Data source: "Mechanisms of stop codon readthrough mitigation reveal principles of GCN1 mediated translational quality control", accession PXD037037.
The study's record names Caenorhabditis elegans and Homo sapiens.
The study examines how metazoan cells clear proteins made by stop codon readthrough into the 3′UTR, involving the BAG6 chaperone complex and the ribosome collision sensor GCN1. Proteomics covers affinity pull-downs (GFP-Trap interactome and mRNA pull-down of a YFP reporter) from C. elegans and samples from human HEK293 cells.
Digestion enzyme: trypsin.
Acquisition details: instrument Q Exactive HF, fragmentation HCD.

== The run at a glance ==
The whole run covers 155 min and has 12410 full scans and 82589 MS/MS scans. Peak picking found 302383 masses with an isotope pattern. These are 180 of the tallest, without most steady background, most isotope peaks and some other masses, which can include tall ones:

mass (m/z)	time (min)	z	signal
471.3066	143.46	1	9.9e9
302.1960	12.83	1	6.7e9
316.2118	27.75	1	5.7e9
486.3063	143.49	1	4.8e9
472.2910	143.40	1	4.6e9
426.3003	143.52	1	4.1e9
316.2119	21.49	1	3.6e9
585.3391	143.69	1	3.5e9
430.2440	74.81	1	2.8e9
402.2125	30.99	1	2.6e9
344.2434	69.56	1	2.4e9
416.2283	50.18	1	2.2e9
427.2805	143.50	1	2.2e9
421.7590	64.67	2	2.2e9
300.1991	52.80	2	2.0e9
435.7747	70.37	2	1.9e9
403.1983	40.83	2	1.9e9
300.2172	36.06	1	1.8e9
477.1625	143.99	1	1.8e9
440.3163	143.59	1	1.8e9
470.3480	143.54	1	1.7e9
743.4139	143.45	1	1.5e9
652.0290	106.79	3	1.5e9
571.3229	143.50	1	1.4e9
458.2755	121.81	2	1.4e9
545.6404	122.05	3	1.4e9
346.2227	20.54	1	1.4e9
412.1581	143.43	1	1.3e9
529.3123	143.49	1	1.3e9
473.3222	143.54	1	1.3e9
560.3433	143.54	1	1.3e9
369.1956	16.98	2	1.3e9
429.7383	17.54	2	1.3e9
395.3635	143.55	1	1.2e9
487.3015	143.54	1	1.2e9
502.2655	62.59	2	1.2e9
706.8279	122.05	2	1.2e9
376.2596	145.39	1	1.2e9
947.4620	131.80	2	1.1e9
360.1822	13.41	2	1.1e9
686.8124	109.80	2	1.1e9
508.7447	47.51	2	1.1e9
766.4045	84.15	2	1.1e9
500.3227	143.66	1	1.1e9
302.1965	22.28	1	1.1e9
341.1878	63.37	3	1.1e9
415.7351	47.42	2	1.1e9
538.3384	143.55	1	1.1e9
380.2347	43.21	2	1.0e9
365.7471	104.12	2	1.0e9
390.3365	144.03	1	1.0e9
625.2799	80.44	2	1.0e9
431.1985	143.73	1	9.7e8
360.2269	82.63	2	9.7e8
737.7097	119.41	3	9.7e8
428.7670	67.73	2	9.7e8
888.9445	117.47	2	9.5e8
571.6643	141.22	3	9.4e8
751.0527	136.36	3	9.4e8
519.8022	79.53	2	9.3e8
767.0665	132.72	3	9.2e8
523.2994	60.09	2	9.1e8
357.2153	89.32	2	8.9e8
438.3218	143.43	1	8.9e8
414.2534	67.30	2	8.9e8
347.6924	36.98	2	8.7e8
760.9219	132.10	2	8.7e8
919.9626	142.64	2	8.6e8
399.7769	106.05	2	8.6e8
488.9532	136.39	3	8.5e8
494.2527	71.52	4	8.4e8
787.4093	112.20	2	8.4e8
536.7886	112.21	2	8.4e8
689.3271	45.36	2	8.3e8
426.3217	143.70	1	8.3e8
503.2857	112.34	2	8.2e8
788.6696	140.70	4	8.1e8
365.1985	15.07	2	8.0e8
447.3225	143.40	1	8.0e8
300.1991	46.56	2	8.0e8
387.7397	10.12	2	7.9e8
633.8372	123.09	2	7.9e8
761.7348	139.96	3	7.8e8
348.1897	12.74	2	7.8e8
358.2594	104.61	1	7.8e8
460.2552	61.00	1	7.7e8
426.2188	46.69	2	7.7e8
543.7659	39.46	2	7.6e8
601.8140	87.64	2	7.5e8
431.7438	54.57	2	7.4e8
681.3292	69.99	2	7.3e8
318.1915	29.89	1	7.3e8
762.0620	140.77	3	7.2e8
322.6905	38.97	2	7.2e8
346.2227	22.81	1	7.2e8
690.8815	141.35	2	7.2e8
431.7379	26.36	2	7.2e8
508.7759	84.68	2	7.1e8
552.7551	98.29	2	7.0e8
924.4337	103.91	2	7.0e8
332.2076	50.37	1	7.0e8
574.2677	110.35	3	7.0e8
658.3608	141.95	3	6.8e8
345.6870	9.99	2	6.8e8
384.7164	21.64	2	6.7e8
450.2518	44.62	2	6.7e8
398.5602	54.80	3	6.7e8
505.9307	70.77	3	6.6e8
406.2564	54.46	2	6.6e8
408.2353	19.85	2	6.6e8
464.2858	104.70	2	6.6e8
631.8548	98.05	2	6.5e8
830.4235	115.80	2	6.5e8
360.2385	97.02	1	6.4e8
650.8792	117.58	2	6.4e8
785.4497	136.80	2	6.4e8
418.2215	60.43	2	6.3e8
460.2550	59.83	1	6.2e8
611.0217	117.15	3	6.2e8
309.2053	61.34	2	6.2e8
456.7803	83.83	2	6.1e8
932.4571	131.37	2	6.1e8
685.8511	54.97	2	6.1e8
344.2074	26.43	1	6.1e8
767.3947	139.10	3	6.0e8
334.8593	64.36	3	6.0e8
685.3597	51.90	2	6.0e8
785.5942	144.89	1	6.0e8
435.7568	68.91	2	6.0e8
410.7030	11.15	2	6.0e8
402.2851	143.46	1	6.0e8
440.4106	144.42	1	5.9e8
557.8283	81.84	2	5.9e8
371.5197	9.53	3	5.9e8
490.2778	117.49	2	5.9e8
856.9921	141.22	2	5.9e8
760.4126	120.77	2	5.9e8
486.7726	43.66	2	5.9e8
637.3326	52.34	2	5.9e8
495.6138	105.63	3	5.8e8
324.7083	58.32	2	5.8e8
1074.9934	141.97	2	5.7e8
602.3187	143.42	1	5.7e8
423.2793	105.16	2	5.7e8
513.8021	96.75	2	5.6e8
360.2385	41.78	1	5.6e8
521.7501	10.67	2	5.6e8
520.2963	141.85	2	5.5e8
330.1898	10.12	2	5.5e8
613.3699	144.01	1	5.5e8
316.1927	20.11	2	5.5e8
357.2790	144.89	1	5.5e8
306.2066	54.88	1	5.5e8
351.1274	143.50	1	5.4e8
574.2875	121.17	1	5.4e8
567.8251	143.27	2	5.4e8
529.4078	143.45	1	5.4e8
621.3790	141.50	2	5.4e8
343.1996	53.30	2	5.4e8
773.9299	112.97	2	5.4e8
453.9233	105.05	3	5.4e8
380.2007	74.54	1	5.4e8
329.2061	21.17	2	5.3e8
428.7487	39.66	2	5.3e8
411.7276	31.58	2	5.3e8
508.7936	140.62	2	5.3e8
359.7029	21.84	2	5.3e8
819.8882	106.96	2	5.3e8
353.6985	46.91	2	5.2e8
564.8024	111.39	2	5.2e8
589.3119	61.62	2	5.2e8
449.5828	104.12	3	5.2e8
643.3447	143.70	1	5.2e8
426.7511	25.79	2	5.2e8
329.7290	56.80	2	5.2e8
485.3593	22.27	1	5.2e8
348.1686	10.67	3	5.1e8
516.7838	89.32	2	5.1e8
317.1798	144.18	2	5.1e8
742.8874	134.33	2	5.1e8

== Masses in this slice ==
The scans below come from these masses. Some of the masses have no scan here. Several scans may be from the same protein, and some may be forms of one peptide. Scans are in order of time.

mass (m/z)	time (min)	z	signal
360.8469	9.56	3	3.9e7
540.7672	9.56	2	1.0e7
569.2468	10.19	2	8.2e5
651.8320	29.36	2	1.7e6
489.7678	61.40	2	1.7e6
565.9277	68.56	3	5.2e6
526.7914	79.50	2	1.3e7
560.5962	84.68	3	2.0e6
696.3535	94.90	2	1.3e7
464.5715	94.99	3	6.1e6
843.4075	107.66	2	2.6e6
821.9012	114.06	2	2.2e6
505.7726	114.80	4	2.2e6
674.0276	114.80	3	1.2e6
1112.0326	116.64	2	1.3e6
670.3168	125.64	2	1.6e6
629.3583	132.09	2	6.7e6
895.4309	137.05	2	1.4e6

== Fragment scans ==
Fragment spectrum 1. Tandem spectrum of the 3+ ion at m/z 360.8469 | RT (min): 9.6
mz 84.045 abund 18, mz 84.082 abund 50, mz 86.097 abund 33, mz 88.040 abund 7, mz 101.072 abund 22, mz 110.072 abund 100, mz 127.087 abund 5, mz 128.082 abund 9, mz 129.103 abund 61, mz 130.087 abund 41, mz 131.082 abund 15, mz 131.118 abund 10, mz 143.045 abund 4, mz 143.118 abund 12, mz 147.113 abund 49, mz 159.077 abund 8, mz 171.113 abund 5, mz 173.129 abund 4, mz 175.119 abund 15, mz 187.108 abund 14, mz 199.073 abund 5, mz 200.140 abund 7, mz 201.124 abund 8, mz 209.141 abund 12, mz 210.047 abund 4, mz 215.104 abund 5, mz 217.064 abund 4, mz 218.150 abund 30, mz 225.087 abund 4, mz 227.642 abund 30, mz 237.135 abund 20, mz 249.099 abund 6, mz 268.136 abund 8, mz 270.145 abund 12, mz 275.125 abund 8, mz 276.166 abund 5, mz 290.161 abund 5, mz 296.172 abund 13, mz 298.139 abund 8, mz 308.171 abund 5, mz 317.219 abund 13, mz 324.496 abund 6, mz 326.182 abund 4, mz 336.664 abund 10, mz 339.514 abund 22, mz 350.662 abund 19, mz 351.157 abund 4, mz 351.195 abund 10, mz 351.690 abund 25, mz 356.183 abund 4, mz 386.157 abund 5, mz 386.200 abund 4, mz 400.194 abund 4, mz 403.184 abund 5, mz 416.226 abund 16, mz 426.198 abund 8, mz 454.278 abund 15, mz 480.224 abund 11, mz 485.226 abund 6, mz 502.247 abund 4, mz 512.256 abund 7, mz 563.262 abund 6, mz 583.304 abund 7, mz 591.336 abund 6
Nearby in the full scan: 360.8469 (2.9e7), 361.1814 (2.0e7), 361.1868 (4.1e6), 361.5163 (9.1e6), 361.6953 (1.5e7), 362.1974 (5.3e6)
Peptide candidates:
1) M[Oxidation]DVQHHVAK | almost certain, 99%
Protein: T-complex protein 1 subunit epsilon (cct-5, P47209)
Marked peaks: immonium Q-NH3 = 84.05 | immonium K-NH3 = 84.08 | immonium D = 88.04 | immonium Q = 101.07 | immonium H = 110.07 | y1-H2O = 129.10 | y1-NH3 = 130.09 | y1 = 147.11 | b2-CH4SO = 199.07 | y2-H2O = 200.14 | y2-NH3 = 201.12 | y2 = 218.15 | y4(2+) = 227.64 | y5(2+) = 296.17 | b3-CH4SO = 298.14 | internal HVA = 308.17 | y3 = 317.22 | parent-CH4SO(3+) = 339.51 | y6-NH3(2+) = 351.69 | internal QHH = 403.18 | b4-CH4SO = 426.20 | y4 = 454.28 | internal DVQH = 480.22 | b5-CH4SO = 563.26 | y5 = 591.34

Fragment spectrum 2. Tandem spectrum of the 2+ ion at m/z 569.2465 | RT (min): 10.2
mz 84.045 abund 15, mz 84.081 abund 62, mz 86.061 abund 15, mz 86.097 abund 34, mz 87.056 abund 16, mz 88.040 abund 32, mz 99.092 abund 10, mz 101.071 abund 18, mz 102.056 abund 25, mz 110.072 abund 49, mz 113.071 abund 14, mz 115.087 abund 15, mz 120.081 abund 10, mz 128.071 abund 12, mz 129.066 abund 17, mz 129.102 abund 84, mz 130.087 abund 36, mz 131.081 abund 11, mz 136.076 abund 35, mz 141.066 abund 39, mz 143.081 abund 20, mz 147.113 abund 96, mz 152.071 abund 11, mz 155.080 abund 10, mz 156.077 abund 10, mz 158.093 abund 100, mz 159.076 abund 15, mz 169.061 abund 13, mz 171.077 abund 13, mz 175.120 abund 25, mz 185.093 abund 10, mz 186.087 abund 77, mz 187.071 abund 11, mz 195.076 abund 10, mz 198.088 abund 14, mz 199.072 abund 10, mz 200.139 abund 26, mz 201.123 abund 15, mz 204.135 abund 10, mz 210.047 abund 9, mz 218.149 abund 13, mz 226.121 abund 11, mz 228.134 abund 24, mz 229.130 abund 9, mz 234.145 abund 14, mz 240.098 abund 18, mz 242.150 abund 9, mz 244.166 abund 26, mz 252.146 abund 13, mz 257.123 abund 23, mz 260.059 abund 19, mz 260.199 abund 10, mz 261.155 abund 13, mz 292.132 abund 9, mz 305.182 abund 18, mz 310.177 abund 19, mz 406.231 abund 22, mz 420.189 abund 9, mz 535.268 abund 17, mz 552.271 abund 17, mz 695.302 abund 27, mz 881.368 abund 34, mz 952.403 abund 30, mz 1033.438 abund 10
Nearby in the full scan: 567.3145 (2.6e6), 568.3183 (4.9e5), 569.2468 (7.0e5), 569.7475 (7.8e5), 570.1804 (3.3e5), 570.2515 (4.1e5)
Peptide candidates:
1) NAAGEC[Carbamidomethyl]ETSAK | almost certain, 99%
Protein: Muscle M-line assembly protein unc-89 (unc-89, O01761)
Marked peaks: immonium E-H2O = 84.05 | immonium K-NH3 = 84.08 | a1 = 87.06 | immonium E = 102.06 | y1-H2O = 129.10 | y1-NH3 = 130.09 | y1 = 147.11 | a2 = 158.09 | b2-NH3 = 169.06 | b2 = 186.09 | y2-H2O = 200.14 | y2-NH3 = 201.12 | y2 = 218.15 | a3 = 229.13 | b3-NH3 = 240.10 | b3 = 257.12 | y3 = 305.18 | y4 = 406.23 | y5 = 535.27 | y6 = 695.30 | y8 = 881.37 | y9 = 952.40

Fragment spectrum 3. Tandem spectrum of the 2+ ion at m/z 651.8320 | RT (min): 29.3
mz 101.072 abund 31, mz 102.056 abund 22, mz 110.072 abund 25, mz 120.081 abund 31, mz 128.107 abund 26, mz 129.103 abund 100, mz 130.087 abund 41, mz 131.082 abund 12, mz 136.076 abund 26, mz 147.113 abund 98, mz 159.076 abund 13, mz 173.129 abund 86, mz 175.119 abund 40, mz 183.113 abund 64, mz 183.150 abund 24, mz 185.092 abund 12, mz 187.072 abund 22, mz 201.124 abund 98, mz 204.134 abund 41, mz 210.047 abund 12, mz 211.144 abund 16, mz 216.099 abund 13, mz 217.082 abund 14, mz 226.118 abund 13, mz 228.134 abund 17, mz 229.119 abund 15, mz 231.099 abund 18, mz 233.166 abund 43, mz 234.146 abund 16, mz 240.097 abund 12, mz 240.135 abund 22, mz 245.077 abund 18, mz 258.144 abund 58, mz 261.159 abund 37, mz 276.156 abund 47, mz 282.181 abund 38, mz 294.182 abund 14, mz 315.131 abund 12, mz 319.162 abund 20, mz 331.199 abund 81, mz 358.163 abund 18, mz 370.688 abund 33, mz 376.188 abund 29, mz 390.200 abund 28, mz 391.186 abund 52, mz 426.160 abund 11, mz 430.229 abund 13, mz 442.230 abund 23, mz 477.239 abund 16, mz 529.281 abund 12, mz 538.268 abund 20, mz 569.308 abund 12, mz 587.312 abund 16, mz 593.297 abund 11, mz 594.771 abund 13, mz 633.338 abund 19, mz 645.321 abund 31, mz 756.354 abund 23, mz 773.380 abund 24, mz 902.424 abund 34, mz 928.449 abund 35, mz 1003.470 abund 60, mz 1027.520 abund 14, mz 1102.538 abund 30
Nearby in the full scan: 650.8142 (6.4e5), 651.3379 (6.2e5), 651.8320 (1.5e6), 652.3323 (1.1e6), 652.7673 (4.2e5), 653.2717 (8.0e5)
Peptide candidates:
1) VTVTEQGEQPSK | almost certain, 99%
Protein: Muscle M-line assembly protein unc-89 (unc-89, O01761)
Marked peaks: immonium Q = 101.07 | immonium E = 102.06 | y1-H2O = 129.10 | y1-NH3 = 130.09 | y1 = 147.11 | a2 = 173.13 | b2-H2O = 183.11 | b2 = 201.12 | y2 = 234.15 | b3-H2O = 282.18 | internal EQG = 315.13 | y3 = 331.20 | y4-NH3 = 442.23 | y11-H2O(2+) = 593.30 | y6 = 645.32 | y7-NH3 = 756.35 | y7 = 773.38 | y8 = 902.42 | y9 = 1003.47 | y10 = 1102.54

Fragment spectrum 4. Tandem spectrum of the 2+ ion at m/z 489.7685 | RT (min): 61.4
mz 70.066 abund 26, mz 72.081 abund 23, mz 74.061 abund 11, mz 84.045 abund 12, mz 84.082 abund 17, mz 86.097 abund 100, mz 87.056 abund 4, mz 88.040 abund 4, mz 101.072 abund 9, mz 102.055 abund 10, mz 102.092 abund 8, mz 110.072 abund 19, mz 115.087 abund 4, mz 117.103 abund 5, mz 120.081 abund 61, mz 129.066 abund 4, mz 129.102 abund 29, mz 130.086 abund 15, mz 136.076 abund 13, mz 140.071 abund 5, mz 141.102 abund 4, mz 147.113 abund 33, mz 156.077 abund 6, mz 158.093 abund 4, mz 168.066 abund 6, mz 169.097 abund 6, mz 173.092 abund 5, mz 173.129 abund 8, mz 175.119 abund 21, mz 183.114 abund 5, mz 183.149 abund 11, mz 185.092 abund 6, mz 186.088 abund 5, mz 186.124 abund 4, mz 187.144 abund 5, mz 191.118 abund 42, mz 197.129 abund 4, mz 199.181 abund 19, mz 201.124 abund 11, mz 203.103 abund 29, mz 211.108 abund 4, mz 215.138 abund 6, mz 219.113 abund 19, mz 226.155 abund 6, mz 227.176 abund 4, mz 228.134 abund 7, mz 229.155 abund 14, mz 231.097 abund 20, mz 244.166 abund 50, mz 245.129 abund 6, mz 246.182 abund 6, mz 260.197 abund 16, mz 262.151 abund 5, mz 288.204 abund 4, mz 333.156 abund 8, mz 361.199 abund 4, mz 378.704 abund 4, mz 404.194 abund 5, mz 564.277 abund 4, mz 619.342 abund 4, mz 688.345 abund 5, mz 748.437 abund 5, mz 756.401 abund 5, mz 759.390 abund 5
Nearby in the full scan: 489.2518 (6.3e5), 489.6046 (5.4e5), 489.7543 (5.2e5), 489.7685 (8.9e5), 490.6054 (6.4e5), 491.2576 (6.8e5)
Peptide candidates:
1) TEANFAVVK | highly likely, 90%
Protein: Muscle M-line assembly protein unc-89 (unc-89, O01761)
Marked peaks: immonium V = 72.08 | a1 = 74.06 | immonium E-H2O = 84.05 | immonium K-NH3 = 84.08 | immonium N = 87.06 | immonium E = 102.06 | immonium F = 120.08 | y1-H2O = 129.10 | y1-NH3 = 130.09 | y1 = 147.11 | a2 = 203.10 | y2-NH3 = 229.16 | b2 = 231.10 | y2 = 246.18 | internal ANF = 333.16 | internal ANFA = 404.19 | y7 = 748.44

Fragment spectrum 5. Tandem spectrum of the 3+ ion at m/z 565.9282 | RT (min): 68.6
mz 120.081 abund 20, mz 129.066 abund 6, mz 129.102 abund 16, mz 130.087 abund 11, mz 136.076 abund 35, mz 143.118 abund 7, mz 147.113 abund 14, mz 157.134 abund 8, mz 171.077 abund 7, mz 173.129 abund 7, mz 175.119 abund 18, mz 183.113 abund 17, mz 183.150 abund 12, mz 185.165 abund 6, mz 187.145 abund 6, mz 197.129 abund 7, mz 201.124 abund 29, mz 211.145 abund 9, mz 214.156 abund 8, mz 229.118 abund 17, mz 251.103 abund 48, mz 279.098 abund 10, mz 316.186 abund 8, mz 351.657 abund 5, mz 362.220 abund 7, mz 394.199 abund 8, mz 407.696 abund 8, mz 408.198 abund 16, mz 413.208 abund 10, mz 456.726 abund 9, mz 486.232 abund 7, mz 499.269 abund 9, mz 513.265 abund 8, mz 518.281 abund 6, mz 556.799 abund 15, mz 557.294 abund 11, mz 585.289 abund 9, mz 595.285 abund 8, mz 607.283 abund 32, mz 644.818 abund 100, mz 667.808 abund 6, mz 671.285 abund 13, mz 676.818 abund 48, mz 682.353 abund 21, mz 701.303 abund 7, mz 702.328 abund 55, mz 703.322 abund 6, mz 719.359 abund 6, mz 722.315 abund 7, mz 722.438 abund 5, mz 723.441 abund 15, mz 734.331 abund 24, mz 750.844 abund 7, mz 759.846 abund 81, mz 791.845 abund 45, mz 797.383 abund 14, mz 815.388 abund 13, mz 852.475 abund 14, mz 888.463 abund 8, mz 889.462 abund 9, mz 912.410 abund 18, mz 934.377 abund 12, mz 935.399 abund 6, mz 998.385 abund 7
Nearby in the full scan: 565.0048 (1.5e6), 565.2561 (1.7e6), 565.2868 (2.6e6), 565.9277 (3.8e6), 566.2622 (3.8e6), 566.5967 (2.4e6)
Peptide candidates:
1) IDDVRVPDDERM[Oxidation]GY | highly likely, 90%
Protein: T-complex protein 1 subunit epsilon (cct-5, P47209)
Marked peaks: immonium Y = 136.08 | a2 = 201.12 | b2 = 229.12 | internal DDVR = 486.23 | y5-CH4SO = 607.28 | y11-CH4SO(2+) = 644.82 | y11-H2O(2+) = 667.81 | y5 = 671.29 | y11(2+) = 676.82 | y12-CH4SO(2+) = 702.33 | y6-CH4SO = 722.32 | y12(2+) = 734.33 | y13-CH4SO(2+) = 759.85 | y13(2+) = 791.85 | y8 = 998.39

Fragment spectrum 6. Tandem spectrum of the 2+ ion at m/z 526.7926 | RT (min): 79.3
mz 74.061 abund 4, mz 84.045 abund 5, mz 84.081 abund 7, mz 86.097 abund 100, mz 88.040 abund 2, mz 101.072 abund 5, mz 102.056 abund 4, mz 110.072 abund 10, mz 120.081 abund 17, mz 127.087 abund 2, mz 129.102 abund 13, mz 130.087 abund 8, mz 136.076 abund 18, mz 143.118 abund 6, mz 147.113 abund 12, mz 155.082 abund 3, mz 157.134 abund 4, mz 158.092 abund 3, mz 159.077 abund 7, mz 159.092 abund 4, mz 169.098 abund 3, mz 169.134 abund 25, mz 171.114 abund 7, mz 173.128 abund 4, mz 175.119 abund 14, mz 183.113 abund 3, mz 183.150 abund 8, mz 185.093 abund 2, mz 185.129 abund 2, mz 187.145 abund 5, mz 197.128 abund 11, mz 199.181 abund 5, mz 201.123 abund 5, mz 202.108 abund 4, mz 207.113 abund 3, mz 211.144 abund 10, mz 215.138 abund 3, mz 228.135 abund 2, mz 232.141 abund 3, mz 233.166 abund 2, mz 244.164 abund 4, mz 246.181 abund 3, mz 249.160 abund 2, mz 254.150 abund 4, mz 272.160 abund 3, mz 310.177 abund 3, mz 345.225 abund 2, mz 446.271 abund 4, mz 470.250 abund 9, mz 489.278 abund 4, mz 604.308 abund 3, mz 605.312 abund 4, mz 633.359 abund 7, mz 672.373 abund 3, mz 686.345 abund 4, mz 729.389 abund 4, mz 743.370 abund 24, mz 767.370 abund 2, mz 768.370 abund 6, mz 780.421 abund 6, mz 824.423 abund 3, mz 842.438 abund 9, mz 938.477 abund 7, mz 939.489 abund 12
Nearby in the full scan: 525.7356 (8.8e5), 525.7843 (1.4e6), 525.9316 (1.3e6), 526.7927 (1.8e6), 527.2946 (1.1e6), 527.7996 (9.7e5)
Peptide candidates:
1) TGLFSATQVK as its M+1 isotope | about even, 55%
2) anything else | about even, 45%
Protein: Probable ATP-dependent RNA helicase DDX55 homolog (ZK512.2, P34640), if the peptide is right
Marked peaks: a1 = 74.06 | immonium Q-NH3 = 84.05 | immonium K-NH3 = 84.08 | immonium L/I = 86.10 | immonium Q = 101.07 | immonium F = 120.08 | y1-H2O = 129.10 | y1-NH3 = 130.09 | y1 = 147.11 | b2 = 159.08 | a3 = 244.16 | y2 = 246.18 | b3-H2O = 254.15 | b3 = 272.16 | y6 = 633.36 | y7 = 780.42

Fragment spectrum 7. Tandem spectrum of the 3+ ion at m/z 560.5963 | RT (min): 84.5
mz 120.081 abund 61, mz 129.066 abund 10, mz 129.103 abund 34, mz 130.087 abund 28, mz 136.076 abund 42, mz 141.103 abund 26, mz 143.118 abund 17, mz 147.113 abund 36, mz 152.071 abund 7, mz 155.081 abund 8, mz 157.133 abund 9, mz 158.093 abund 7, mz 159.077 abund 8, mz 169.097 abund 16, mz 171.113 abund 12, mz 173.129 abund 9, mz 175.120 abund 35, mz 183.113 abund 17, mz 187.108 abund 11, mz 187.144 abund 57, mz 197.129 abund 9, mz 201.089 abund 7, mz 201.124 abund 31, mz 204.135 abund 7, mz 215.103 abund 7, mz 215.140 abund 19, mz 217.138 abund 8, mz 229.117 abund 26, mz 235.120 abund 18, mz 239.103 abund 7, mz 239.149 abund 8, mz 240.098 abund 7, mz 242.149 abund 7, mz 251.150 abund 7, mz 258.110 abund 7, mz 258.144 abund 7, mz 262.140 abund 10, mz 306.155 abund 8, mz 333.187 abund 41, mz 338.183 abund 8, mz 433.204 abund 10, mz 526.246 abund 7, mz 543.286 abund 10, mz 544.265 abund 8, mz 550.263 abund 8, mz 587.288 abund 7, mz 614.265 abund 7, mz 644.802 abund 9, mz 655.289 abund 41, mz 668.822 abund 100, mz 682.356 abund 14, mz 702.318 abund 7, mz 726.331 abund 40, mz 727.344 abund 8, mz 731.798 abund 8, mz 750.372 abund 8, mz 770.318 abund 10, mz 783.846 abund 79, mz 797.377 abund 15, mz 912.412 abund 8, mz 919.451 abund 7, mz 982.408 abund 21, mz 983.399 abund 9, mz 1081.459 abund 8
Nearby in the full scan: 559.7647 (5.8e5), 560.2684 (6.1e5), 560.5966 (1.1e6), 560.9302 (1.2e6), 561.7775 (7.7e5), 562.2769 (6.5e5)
Relative to scan 5, this peptide measures about 16.00 Da lighter. Recurring here: scan 5's b2. Moved by the same mass, divided by the ion's charge: scan 5's y5 to 655.29, y8 to 982.41, y11(2+) to 668.82, y12(2+) to 726.33, y13(2+) to 783.85.
Peptide candidates:
1) IDDVRVPDDERMGY | almost certain, 99%
Protein: T-complex protein 1 subunit epsilon (cct-5, P47209)
Marked peaks: immonium Y = 136.08 | a2 = 201.12 | b2 = 229.12 | y2 = 239.10 | y4 = 526.25 | y5 = 655.29 | y11(2+) = 668.82 | y12(2+) = 726.33 | y6 = 770.32 | y13(2+) = 783.85 | y8 = 982.41 | y9 = 1081.46

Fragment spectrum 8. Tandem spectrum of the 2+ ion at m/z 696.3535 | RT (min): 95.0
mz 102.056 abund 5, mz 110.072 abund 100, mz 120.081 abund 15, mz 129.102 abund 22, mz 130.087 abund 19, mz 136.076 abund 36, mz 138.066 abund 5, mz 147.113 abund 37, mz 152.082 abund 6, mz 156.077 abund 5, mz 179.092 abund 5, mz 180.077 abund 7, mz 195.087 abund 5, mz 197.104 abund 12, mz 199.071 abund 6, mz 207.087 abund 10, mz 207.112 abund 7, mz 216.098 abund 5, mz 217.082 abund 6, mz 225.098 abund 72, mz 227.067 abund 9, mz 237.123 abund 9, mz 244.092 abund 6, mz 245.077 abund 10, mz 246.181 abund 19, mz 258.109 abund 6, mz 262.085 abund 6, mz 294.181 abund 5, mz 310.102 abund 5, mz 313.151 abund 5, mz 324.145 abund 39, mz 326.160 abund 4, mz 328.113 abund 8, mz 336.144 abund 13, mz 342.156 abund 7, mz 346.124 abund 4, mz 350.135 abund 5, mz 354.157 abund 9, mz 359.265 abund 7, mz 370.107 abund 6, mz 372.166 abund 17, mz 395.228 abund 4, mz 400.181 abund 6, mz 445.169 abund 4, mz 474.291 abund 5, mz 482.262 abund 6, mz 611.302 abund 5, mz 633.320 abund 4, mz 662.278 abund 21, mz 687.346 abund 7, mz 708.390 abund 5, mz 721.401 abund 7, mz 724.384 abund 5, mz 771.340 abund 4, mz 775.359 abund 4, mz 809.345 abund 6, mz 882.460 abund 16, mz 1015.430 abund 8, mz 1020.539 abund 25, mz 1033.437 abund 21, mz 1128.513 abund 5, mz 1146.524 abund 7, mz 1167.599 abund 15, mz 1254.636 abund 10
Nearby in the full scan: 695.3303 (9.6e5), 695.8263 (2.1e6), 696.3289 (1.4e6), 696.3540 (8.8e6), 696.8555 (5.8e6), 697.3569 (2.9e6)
Peptide candidates:
1) HSFPTNSFDIVK | almost certain, 99%
Protein: Translocon-associated protein subunit beta (trap-2, Q22169)
Marked peaks: immonium H = 110.07 | immonium F = 120.08 | y1-H2O = 129.10 | y1-NH3 = 130.09 | y1 = 147.11 | a2 = 197.10 | b2-H2O = 207.09 | internal TN = 216.10 | b2 = 225.10 | y2 = 246.18 | internal PTN = 313.15 | internal SFD = 350.14 | b3-H2O = 354.16 | y3 = 359.27 | b3 = 372.17 | internal PTNS = 400.18 | y4 = 474.29 | internal PTNSFD = 662.28 | parent-H2O(2+) = 687.35 | y6 = 708.39 | b7 = 771.34 | b9-H2O = 1015.43 | y9 = 1020.54 | b9 = 1033.44 | b10-H2O = 1128.51 | b10 = 1146.52 | y10 = 1167.60 | y11 = 1254.64

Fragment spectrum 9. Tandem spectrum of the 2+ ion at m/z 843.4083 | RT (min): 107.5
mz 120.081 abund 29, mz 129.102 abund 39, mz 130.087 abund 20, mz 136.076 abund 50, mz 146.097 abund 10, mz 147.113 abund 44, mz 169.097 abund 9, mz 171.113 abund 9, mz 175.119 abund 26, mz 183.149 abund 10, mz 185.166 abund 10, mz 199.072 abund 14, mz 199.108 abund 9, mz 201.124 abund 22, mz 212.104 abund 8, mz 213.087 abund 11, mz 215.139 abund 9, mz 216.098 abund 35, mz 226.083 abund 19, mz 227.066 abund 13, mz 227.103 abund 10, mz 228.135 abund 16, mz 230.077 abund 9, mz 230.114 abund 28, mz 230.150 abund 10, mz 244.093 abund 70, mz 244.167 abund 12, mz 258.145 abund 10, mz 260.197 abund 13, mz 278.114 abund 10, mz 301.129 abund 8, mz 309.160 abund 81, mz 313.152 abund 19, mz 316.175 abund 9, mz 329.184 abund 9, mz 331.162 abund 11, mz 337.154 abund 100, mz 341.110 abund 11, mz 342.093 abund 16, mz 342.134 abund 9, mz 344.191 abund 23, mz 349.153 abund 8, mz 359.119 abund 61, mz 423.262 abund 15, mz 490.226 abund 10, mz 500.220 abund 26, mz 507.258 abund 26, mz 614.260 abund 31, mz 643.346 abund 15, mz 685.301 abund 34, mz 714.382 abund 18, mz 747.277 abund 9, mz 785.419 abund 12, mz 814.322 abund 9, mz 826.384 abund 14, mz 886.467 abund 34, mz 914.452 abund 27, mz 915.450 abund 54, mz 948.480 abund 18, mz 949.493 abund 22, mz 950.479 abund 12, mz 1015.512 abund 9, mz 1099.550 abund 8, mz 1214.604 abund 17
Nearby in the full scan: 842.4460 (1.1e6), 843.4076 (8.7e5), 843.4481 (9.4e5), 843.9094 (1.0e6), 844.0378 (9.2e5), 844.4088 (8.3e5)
Peptide candidates:
1) NEDIDNVTAAGYYIK | almost certain, 99%
Protein: peptidylprolyl isomerase (fkb-7, O61826)
Marked peaks: y1-H2O = 129.10 | y1-NH3 = 130.09 | immonium Y = 136.08 | y1 = 147.11 | a2 = 216.10 | b2-H2O = 226.08 | b2-NH3 = 227.07 | b2 = 244.09 | y2 = 260.20 | b3-H2O = 341.11 | b3-NH3 = 342.09 | b3 = 359.12 | y3 = 423.26 | y5 = 643.35 | y6 = 714.38 | y7 = 785.42 | y8 = 886.47 | y11 = 1214.60

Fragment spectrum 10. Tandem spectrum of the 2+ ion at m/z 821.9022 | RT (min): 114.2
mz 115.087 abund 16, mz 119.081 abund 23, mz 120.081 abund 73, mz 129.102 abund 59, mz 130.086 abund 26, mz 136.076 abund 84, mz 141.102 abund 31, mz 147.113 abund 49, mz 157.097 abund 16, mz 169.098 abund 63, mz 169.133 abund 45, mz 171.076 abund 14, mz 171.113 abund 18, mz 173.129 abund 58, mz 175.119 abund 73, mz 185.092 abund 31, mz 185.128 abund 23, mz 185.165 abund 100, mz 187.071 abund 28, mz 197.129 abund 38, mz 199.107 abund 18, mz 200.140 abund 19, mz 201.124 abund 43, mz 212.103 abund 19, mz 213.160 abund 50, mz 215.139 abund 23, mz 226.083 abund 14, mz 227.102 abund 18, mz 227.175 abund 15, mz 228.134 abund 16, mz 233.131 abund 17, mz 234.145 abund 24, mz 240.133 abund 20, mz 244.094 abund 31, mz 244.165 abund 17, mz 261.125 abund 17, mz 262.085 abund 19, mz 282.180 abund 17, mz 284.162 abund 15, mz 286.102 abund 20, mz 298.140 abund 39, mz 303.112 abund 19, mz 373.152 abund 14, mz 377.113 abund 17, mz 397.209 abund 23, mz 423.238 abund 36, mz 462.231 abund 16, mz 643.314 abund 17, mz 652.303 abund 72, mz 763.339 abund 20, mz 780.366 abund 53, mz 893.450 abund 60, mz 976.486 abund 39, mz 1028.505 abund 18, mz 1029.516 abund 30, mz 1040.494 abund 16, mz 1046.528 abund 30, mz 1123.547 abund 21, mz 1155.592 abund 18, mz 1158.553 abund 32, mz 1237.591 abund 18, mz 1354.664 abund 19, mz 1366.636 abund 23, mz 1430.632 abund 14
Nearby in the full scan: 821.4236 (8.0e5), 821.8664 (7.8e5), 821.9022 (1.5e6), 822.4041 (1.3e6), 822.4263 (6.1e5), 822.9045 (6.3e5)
Peptide candidates:
1) VIENFM[Oxidation]IQGGDFTR | almost certain, 99%
Protein: Peptidyl-prolyl cis-trans isomerase 6 (cyn-6, P52014)
Marked peaks: immonium F = 120.08 | y1 = 175.12 | a2 = 185.17 | b2 = 213.16 | y3 = 423.24 | y6 = 652.30 | y7-NH3 = 763.34 | y7 = 780.37 | y8 = 893.45 | y9-CH4SO = 976.49 | y9 = 1040.49 | y11-CH4SO = 1237.59 | y12-CH4SO = 1366.64 | y12 = 1430.63

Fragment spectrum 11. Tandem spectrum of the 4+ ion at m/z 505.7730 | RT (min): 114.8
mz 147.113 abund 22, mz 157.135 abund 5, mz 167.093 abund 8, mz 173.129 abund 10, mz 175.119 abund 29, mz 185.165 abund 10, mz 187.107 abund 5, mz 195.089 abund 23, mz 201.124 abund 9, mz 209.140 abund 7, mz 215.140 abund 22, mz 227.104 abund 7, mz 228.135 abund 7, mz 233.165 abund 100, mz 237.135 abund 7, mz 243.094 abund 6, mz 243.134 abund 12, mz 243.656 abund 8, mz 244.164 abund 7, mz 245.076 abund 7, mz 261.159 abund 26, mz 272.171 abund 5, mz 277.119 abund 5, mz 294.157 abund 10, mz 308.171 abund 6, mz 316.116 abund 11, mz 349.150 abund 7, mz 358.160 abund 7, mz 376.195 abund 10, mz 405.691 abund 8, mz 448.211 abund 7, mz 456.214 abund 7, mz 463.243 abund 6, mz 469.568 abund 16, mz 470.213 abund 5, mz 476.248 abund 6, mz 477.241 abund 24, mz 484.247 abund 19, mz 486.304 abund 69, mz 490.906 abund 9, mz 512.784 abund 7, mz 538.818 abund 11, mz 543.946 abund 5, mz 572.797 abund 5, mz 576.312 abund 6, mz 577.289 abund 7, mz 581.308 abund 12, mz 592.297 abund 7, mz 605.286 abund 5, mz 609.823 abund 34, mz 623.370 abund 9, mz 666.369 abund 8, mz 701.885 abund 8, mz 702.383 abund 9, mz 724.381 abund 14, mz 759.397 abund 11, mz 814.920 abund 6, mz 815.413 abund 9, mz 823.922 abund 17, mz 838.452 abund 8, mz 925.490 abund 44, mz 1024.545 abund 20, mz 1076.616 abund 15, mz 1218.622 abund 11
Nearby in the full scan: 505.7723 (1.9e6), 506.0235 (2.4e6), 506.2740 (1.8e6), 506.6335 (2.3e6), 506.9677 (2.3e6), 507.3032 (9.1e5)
Peptide candidates:
1) IFIEDAIGHVSNTHPTIR | almost certain, 99%
Protein: Probable vesicular glutamate transporter eat-4 (eat-4, P34644)
Marked peaks: internal GH-CO = 167.09 | y1 = 175.12 | internal VS = 187.11 | internal GH = 195.09 | internal HV-CO = 209.14 | internal TI = 215.14 | a2 = 233.17 | internal HV = 237.14 | internal IE = 243.13 | y4(2+) = 243.66 | internal ED = 245.08 | b2 = 261.16 | internal GHV = 294.16 | internal IGH = 308.17 | internal EDA = 316.12 | internal IED = 358.16 | y8(2+) = 463.24 | y4 = 486.30 | y9(2+) = 512.78 | y10-NH3(2+) = 572.80 | y10(2+) = 581.31 | y11(2+) = 609.82 | y5 = 623.37 | y12(2+) = 666.37 | y13(2+) = 701.89 | y13(2+)+i = 702.38 | y14(2+) = 759.40 | y15-H2O(2+) = 814.92 | y15-NH3(2+) = 815.41 | y15(2+) = 823.92 | y7 = 838.45 | y8 = 925.49 | y9 = 1024.55 | y11 = 1218.62

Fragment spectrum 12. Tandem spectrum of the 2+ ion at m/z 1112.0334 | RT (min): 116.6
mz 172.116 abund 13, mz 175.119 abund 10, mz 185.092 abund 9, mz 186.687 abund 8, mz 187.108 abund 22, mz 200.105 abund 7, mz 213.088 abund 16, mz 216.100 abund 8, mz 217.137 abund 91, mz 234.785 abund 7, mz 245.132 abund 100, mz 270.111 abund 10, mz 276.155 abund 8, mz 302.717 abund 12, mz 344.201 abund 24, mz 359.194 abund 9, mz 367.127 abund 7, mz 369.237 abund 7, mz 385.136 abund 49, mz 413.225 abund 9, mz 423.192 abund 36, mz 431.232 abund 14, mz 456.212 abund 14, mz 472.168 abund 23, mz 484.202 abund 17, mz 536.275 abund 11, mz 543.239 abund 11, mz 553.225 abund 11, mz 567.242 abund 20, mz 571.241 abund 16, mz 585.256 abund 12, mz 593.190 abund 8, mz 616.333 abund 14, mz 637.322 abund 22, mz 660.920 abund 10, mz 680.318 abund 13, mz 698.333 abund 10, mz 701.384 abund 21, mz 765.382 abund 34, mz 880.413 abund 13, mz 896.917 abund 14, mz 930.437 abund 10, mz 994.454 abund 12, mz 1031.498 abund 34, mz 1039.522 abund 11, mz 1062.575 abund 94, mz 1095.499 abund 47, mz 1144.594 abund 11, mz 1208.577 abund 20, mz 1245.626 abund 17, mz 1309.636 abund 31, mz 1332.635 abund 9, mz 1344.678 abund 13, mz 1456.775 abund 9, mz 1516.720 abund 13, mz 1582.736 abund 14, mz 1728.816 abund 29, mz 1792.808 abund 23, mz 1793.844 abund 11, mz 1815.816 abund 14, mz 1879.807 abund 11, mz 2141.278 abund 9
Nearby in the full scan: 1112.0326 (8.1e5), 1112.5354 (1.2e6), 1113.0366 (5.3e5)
Peptide candidates:
1) MLVSPDGDVTITNDGATIM[Oxidation]EK | almost certain, 99%
Protein: T-complex protein 1 subunit epsilon (cct-5, P47209)
Marked peaks: internal SP = 185.09 | internal VS = 187.11 | internal PD = 213.09 | internal TN = 216.10 | a2 = 217.14 | b2 = 245.13 | internal PDG = 270.11 | y2 = 276.16 | b3 = 344.20 | y3-CH4SO = 359.19 | internal PDGD = 385.14 | b4-H2O = 413.23 | y3 = 423.19 | b4 = 431.23 | internal PDGDV = 484.20 | y4 = 536.28 | internal PDGDVT = 585.26 | y5 = 637.32 | y7-CH4SO = 701.38 | y7 = 765.38 | y8 = 880.41 | y17(2+) = 896.92 | y9 = 994.45 | y10-CH4SO = 1031.50 | y10 = 1095.50 | y11 = 1208.58 | y12-CH4SO = 1245.63 | y12 = 1309.64 | y17 = 1792.81

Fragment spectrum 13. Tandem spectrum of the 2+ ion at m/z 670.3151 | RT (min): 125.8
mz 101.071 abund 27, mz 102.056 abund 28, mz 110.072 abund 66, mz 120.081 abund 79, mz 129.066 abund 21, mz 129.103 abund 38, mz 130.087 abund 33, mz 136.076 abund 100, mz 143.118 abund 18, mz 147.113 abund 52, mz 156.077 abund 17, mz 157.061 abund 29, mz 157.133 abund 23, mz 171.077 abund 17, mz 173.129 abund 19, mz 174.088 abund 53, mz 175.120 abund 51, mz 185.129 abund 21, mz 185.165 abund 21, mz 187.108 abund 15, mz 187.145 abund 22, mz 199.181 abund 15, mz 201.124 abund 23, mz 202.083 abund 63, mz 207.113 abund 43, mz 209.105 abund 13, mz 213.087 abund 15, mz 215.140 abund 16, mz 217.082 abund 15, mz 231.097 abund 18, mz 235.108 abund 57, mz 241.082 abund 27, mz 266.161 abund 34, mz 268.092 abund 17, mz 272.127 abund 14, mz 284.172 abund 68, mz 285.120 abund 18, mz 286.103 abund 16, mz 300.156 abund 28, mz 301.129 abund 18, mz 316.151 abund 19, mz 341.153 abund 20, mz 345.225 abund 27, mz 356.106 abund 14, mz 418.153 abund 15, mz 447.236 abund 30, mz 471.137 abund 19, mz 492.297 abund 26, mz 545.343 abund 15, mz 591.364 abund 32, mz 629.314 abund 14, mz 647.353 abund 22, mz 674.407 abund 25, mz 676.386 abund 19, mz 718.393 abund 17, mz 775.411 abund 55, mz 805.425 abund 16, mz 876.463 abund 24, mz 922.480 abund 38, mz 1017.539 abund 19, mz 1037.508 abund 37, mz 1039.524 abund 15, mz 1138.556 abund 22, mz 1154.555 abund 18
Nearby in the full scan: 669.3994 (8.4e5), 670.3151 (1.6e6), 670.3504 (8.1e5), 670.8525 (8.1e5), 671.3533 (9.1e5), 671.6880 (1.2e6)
Peptide candidates:
1) EEDDLM[Oxidation]VFGLR | highly likely, 90%
Protein: Probable ATP-dependent RNA helicase DDX55 homolog (ZK512.2, P34640)
Marked peaks: a1 = 102.06 | immonium F = 120.08 | y1 = 175.12 | a2 = 231.10 | b2-H2O = 241.08 | y3 = 345.23 | b3-H2O = 356.11 | b4-H2O = 471.14 | y4 = 492.30 | y5 = 591.36 | y9-CH4SO = 1017.54

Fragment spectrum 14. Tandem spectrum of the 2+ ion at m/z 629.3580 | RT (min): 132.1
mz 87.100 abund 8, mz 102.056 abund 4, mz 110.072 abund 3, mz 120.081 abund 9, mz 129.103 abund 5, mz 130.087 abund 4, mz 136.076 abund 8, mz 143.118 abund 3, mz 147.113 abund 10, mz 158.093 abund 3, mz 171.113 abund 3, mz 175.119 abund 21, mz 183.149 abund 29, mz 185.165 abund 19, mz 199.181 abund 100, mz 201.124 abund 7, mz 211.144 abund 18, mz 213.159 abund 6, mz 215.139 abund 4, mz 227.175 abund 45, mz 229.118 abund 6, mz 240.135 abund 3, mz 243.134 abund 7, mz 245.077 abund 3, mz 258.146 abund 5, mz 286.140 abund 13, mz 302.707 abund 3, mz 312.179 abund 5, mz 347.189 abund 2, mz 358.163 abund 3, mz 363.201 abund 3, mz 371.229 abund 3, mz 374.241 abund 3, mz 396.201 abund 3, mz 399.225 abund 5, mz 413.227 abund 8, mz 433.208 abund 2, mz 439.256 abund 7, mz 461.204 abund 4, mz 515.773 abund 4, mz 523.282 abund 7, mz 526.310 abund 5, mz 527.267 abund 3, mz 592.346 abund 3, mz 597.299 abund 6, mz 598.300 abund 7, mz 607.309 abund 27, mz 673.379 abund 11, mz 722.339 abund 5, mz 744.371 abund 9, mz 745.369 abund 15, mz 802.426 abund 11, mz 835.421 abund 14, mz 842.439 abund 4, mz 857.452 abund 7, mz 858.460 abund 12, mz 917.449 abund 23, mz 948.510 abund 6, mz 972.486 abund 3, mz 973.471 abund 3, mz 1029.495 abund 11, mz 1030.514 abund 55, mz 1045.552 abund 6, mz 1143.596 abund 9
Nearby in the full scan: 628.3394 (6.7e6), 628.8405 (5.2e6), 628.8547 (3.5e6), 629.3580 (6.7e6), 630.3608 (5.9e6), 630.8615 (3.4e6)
Peptide candidates:
1) VIPLLDPYAEK | almost certain, 99%
Protein: Muscle M-line assembly protein unc-89 (unc-89, O01761)
Marked peaks: immonium E = 102.06 | y1-H2O = 129.10 | y1-NH3 = 130.09 | immonium Y = 136.08 | y1 = 147.11 | a2 = 185.17 | b2 = 213.16 | y2-H2O = 258.15 | y3 = 347.19 | y9(2+) = 523.28 | y5 = 607.31 | y6 = 722.34 | y7 = 835.42 | y8 = 948.51 | y9 = 1045.55

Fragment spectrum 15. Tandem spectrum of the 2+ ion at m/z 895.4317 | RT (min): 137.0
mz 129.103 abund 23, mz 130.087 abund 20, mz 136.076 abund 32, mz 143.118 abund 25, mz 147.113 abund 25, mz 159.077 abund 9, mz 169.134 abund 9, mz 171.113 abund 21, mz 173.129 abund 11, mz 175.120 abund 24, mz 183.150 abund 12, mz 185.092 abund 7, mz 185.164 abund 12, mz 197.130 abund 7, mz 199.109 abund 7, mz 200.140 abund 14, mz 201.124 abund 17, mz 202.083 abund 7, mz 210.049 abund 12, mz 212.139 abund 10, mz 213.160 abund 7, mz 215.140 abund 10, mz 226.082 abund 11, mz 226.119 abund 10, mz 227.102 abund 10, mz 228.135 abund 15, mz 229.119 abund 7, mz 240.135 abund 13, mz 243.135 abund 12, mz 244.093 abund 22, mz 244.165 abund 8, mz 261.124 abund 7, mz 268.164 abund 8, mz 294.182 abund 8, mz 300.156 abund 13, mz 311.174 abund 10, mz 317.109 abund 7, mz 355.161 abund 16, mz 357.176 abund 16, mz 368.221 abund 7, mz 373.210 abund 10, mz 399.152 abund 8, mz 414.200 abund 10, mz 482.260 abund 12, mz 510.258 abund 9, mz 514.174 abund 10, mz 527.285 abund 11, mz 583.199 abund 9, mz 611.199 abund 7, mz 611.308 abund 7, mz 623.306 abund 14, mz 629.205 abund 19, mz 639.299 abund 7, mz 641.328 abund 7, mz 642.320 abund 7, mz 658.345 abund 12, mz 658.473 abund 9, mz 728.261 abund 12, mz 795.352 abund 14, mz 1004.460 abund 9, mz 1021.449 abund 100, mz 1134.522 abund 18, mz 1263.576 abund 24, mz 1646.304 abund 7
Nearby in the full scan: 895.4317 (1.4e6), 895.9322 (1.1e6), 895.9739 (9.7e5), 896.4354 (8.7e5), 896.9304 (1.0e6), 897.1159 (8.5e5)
Peptide candidates:
1) GLENIEIPEGDDDVFK | almost certain, 99%
Protein: Muscle M-line assembly protein unc-89 (unc-89, O01761)
Marked peaks: y1-H2O = 129.10 | y1-NH3 = 130.09 | a2 = 143.12 | y1 = 147.11 | b2 = 171.11 | y2 = 294.18 | b3 = 300.16 | internal LEN = 357.18 | internal PEGD = 399.15 | b4 = 414.20 | b5-NH3 = 510.26 | b5 = 527.29 | y5 = 623.31 | internal PEGDDD = 629.21 | b6-NH3 = 639.30 | y7 = 795.35 | y9 = 1021.45 | y11 = 1263.58

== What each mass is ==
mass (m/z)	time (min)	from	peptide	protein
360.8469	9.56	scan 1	M[Oxidation]DVQHHVAK	cct-5
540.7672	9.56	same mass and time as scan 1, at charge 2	M[Oxidation]DVQHHVAK	cct-5
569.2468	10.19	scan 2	NAAGEC[Carbamidomethyl]ETSAK	unc-89
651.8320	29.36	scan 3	VTVTEQGEQPSK	unc-89
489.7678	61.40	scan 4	TEANFAVVK	unc-89
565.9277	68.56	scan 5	IDDVRVPDDERM[Oxidation]GY	cct-5
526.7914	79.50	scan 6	TGLFSATQVK as its M+1 isotope (uncertain)	ZK512.2, if the peptide is right
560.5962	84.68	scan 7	IDDVRVPDDERMGY	cct-5
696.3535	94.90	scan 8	HSFPTNSFDIVK	trap-2
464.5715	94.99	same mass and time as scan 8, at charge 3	HSFPTNSFDIVK	trap-2
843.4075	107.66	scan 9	NEDIDNVTAAGYYIK	fkb-7
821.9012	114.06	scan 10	VIENFM[Oxidation]IQGGDFTR	cyn-6
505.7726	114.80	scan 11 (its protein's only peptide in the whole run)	IFIEDAIGHVSNTHPTIR	eat-4 (rests on one peptide)
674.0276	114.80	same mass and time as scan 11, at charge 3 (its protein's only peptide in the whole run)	IFIEDAIGHVSNTHPTIR	eat-4 (rests on one peptide)
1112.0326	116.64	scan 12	MLVSPDGDVTITNDGATIM[Oxidation]EK	cct-5
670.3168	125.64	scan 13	EEDDLM[Oxidation]VFGLR	ZK512.2
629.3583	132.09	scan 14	VIPLLDPYAEK	unc-89
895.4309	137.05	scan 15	GLENIEIPEGDDDVFK	unc-89

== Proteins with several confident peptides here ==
- Scans 1, 5, 7 and 12: 3 peptides of T-complex protein 1 subunit epsilon (cct-5, P47209). These scans cover residues 61-90 and 529-542 of its 542 residues.
- Scans 2, 3, 4, 14 and 15: 5 peptides of Muscle M-line assembly protein unc-89 (unc-89, O01761). These scans cover residues 2249-2259, 3371-3379, 4878-4893, 5159-5170 and 6385-6395 of its 8081 residues.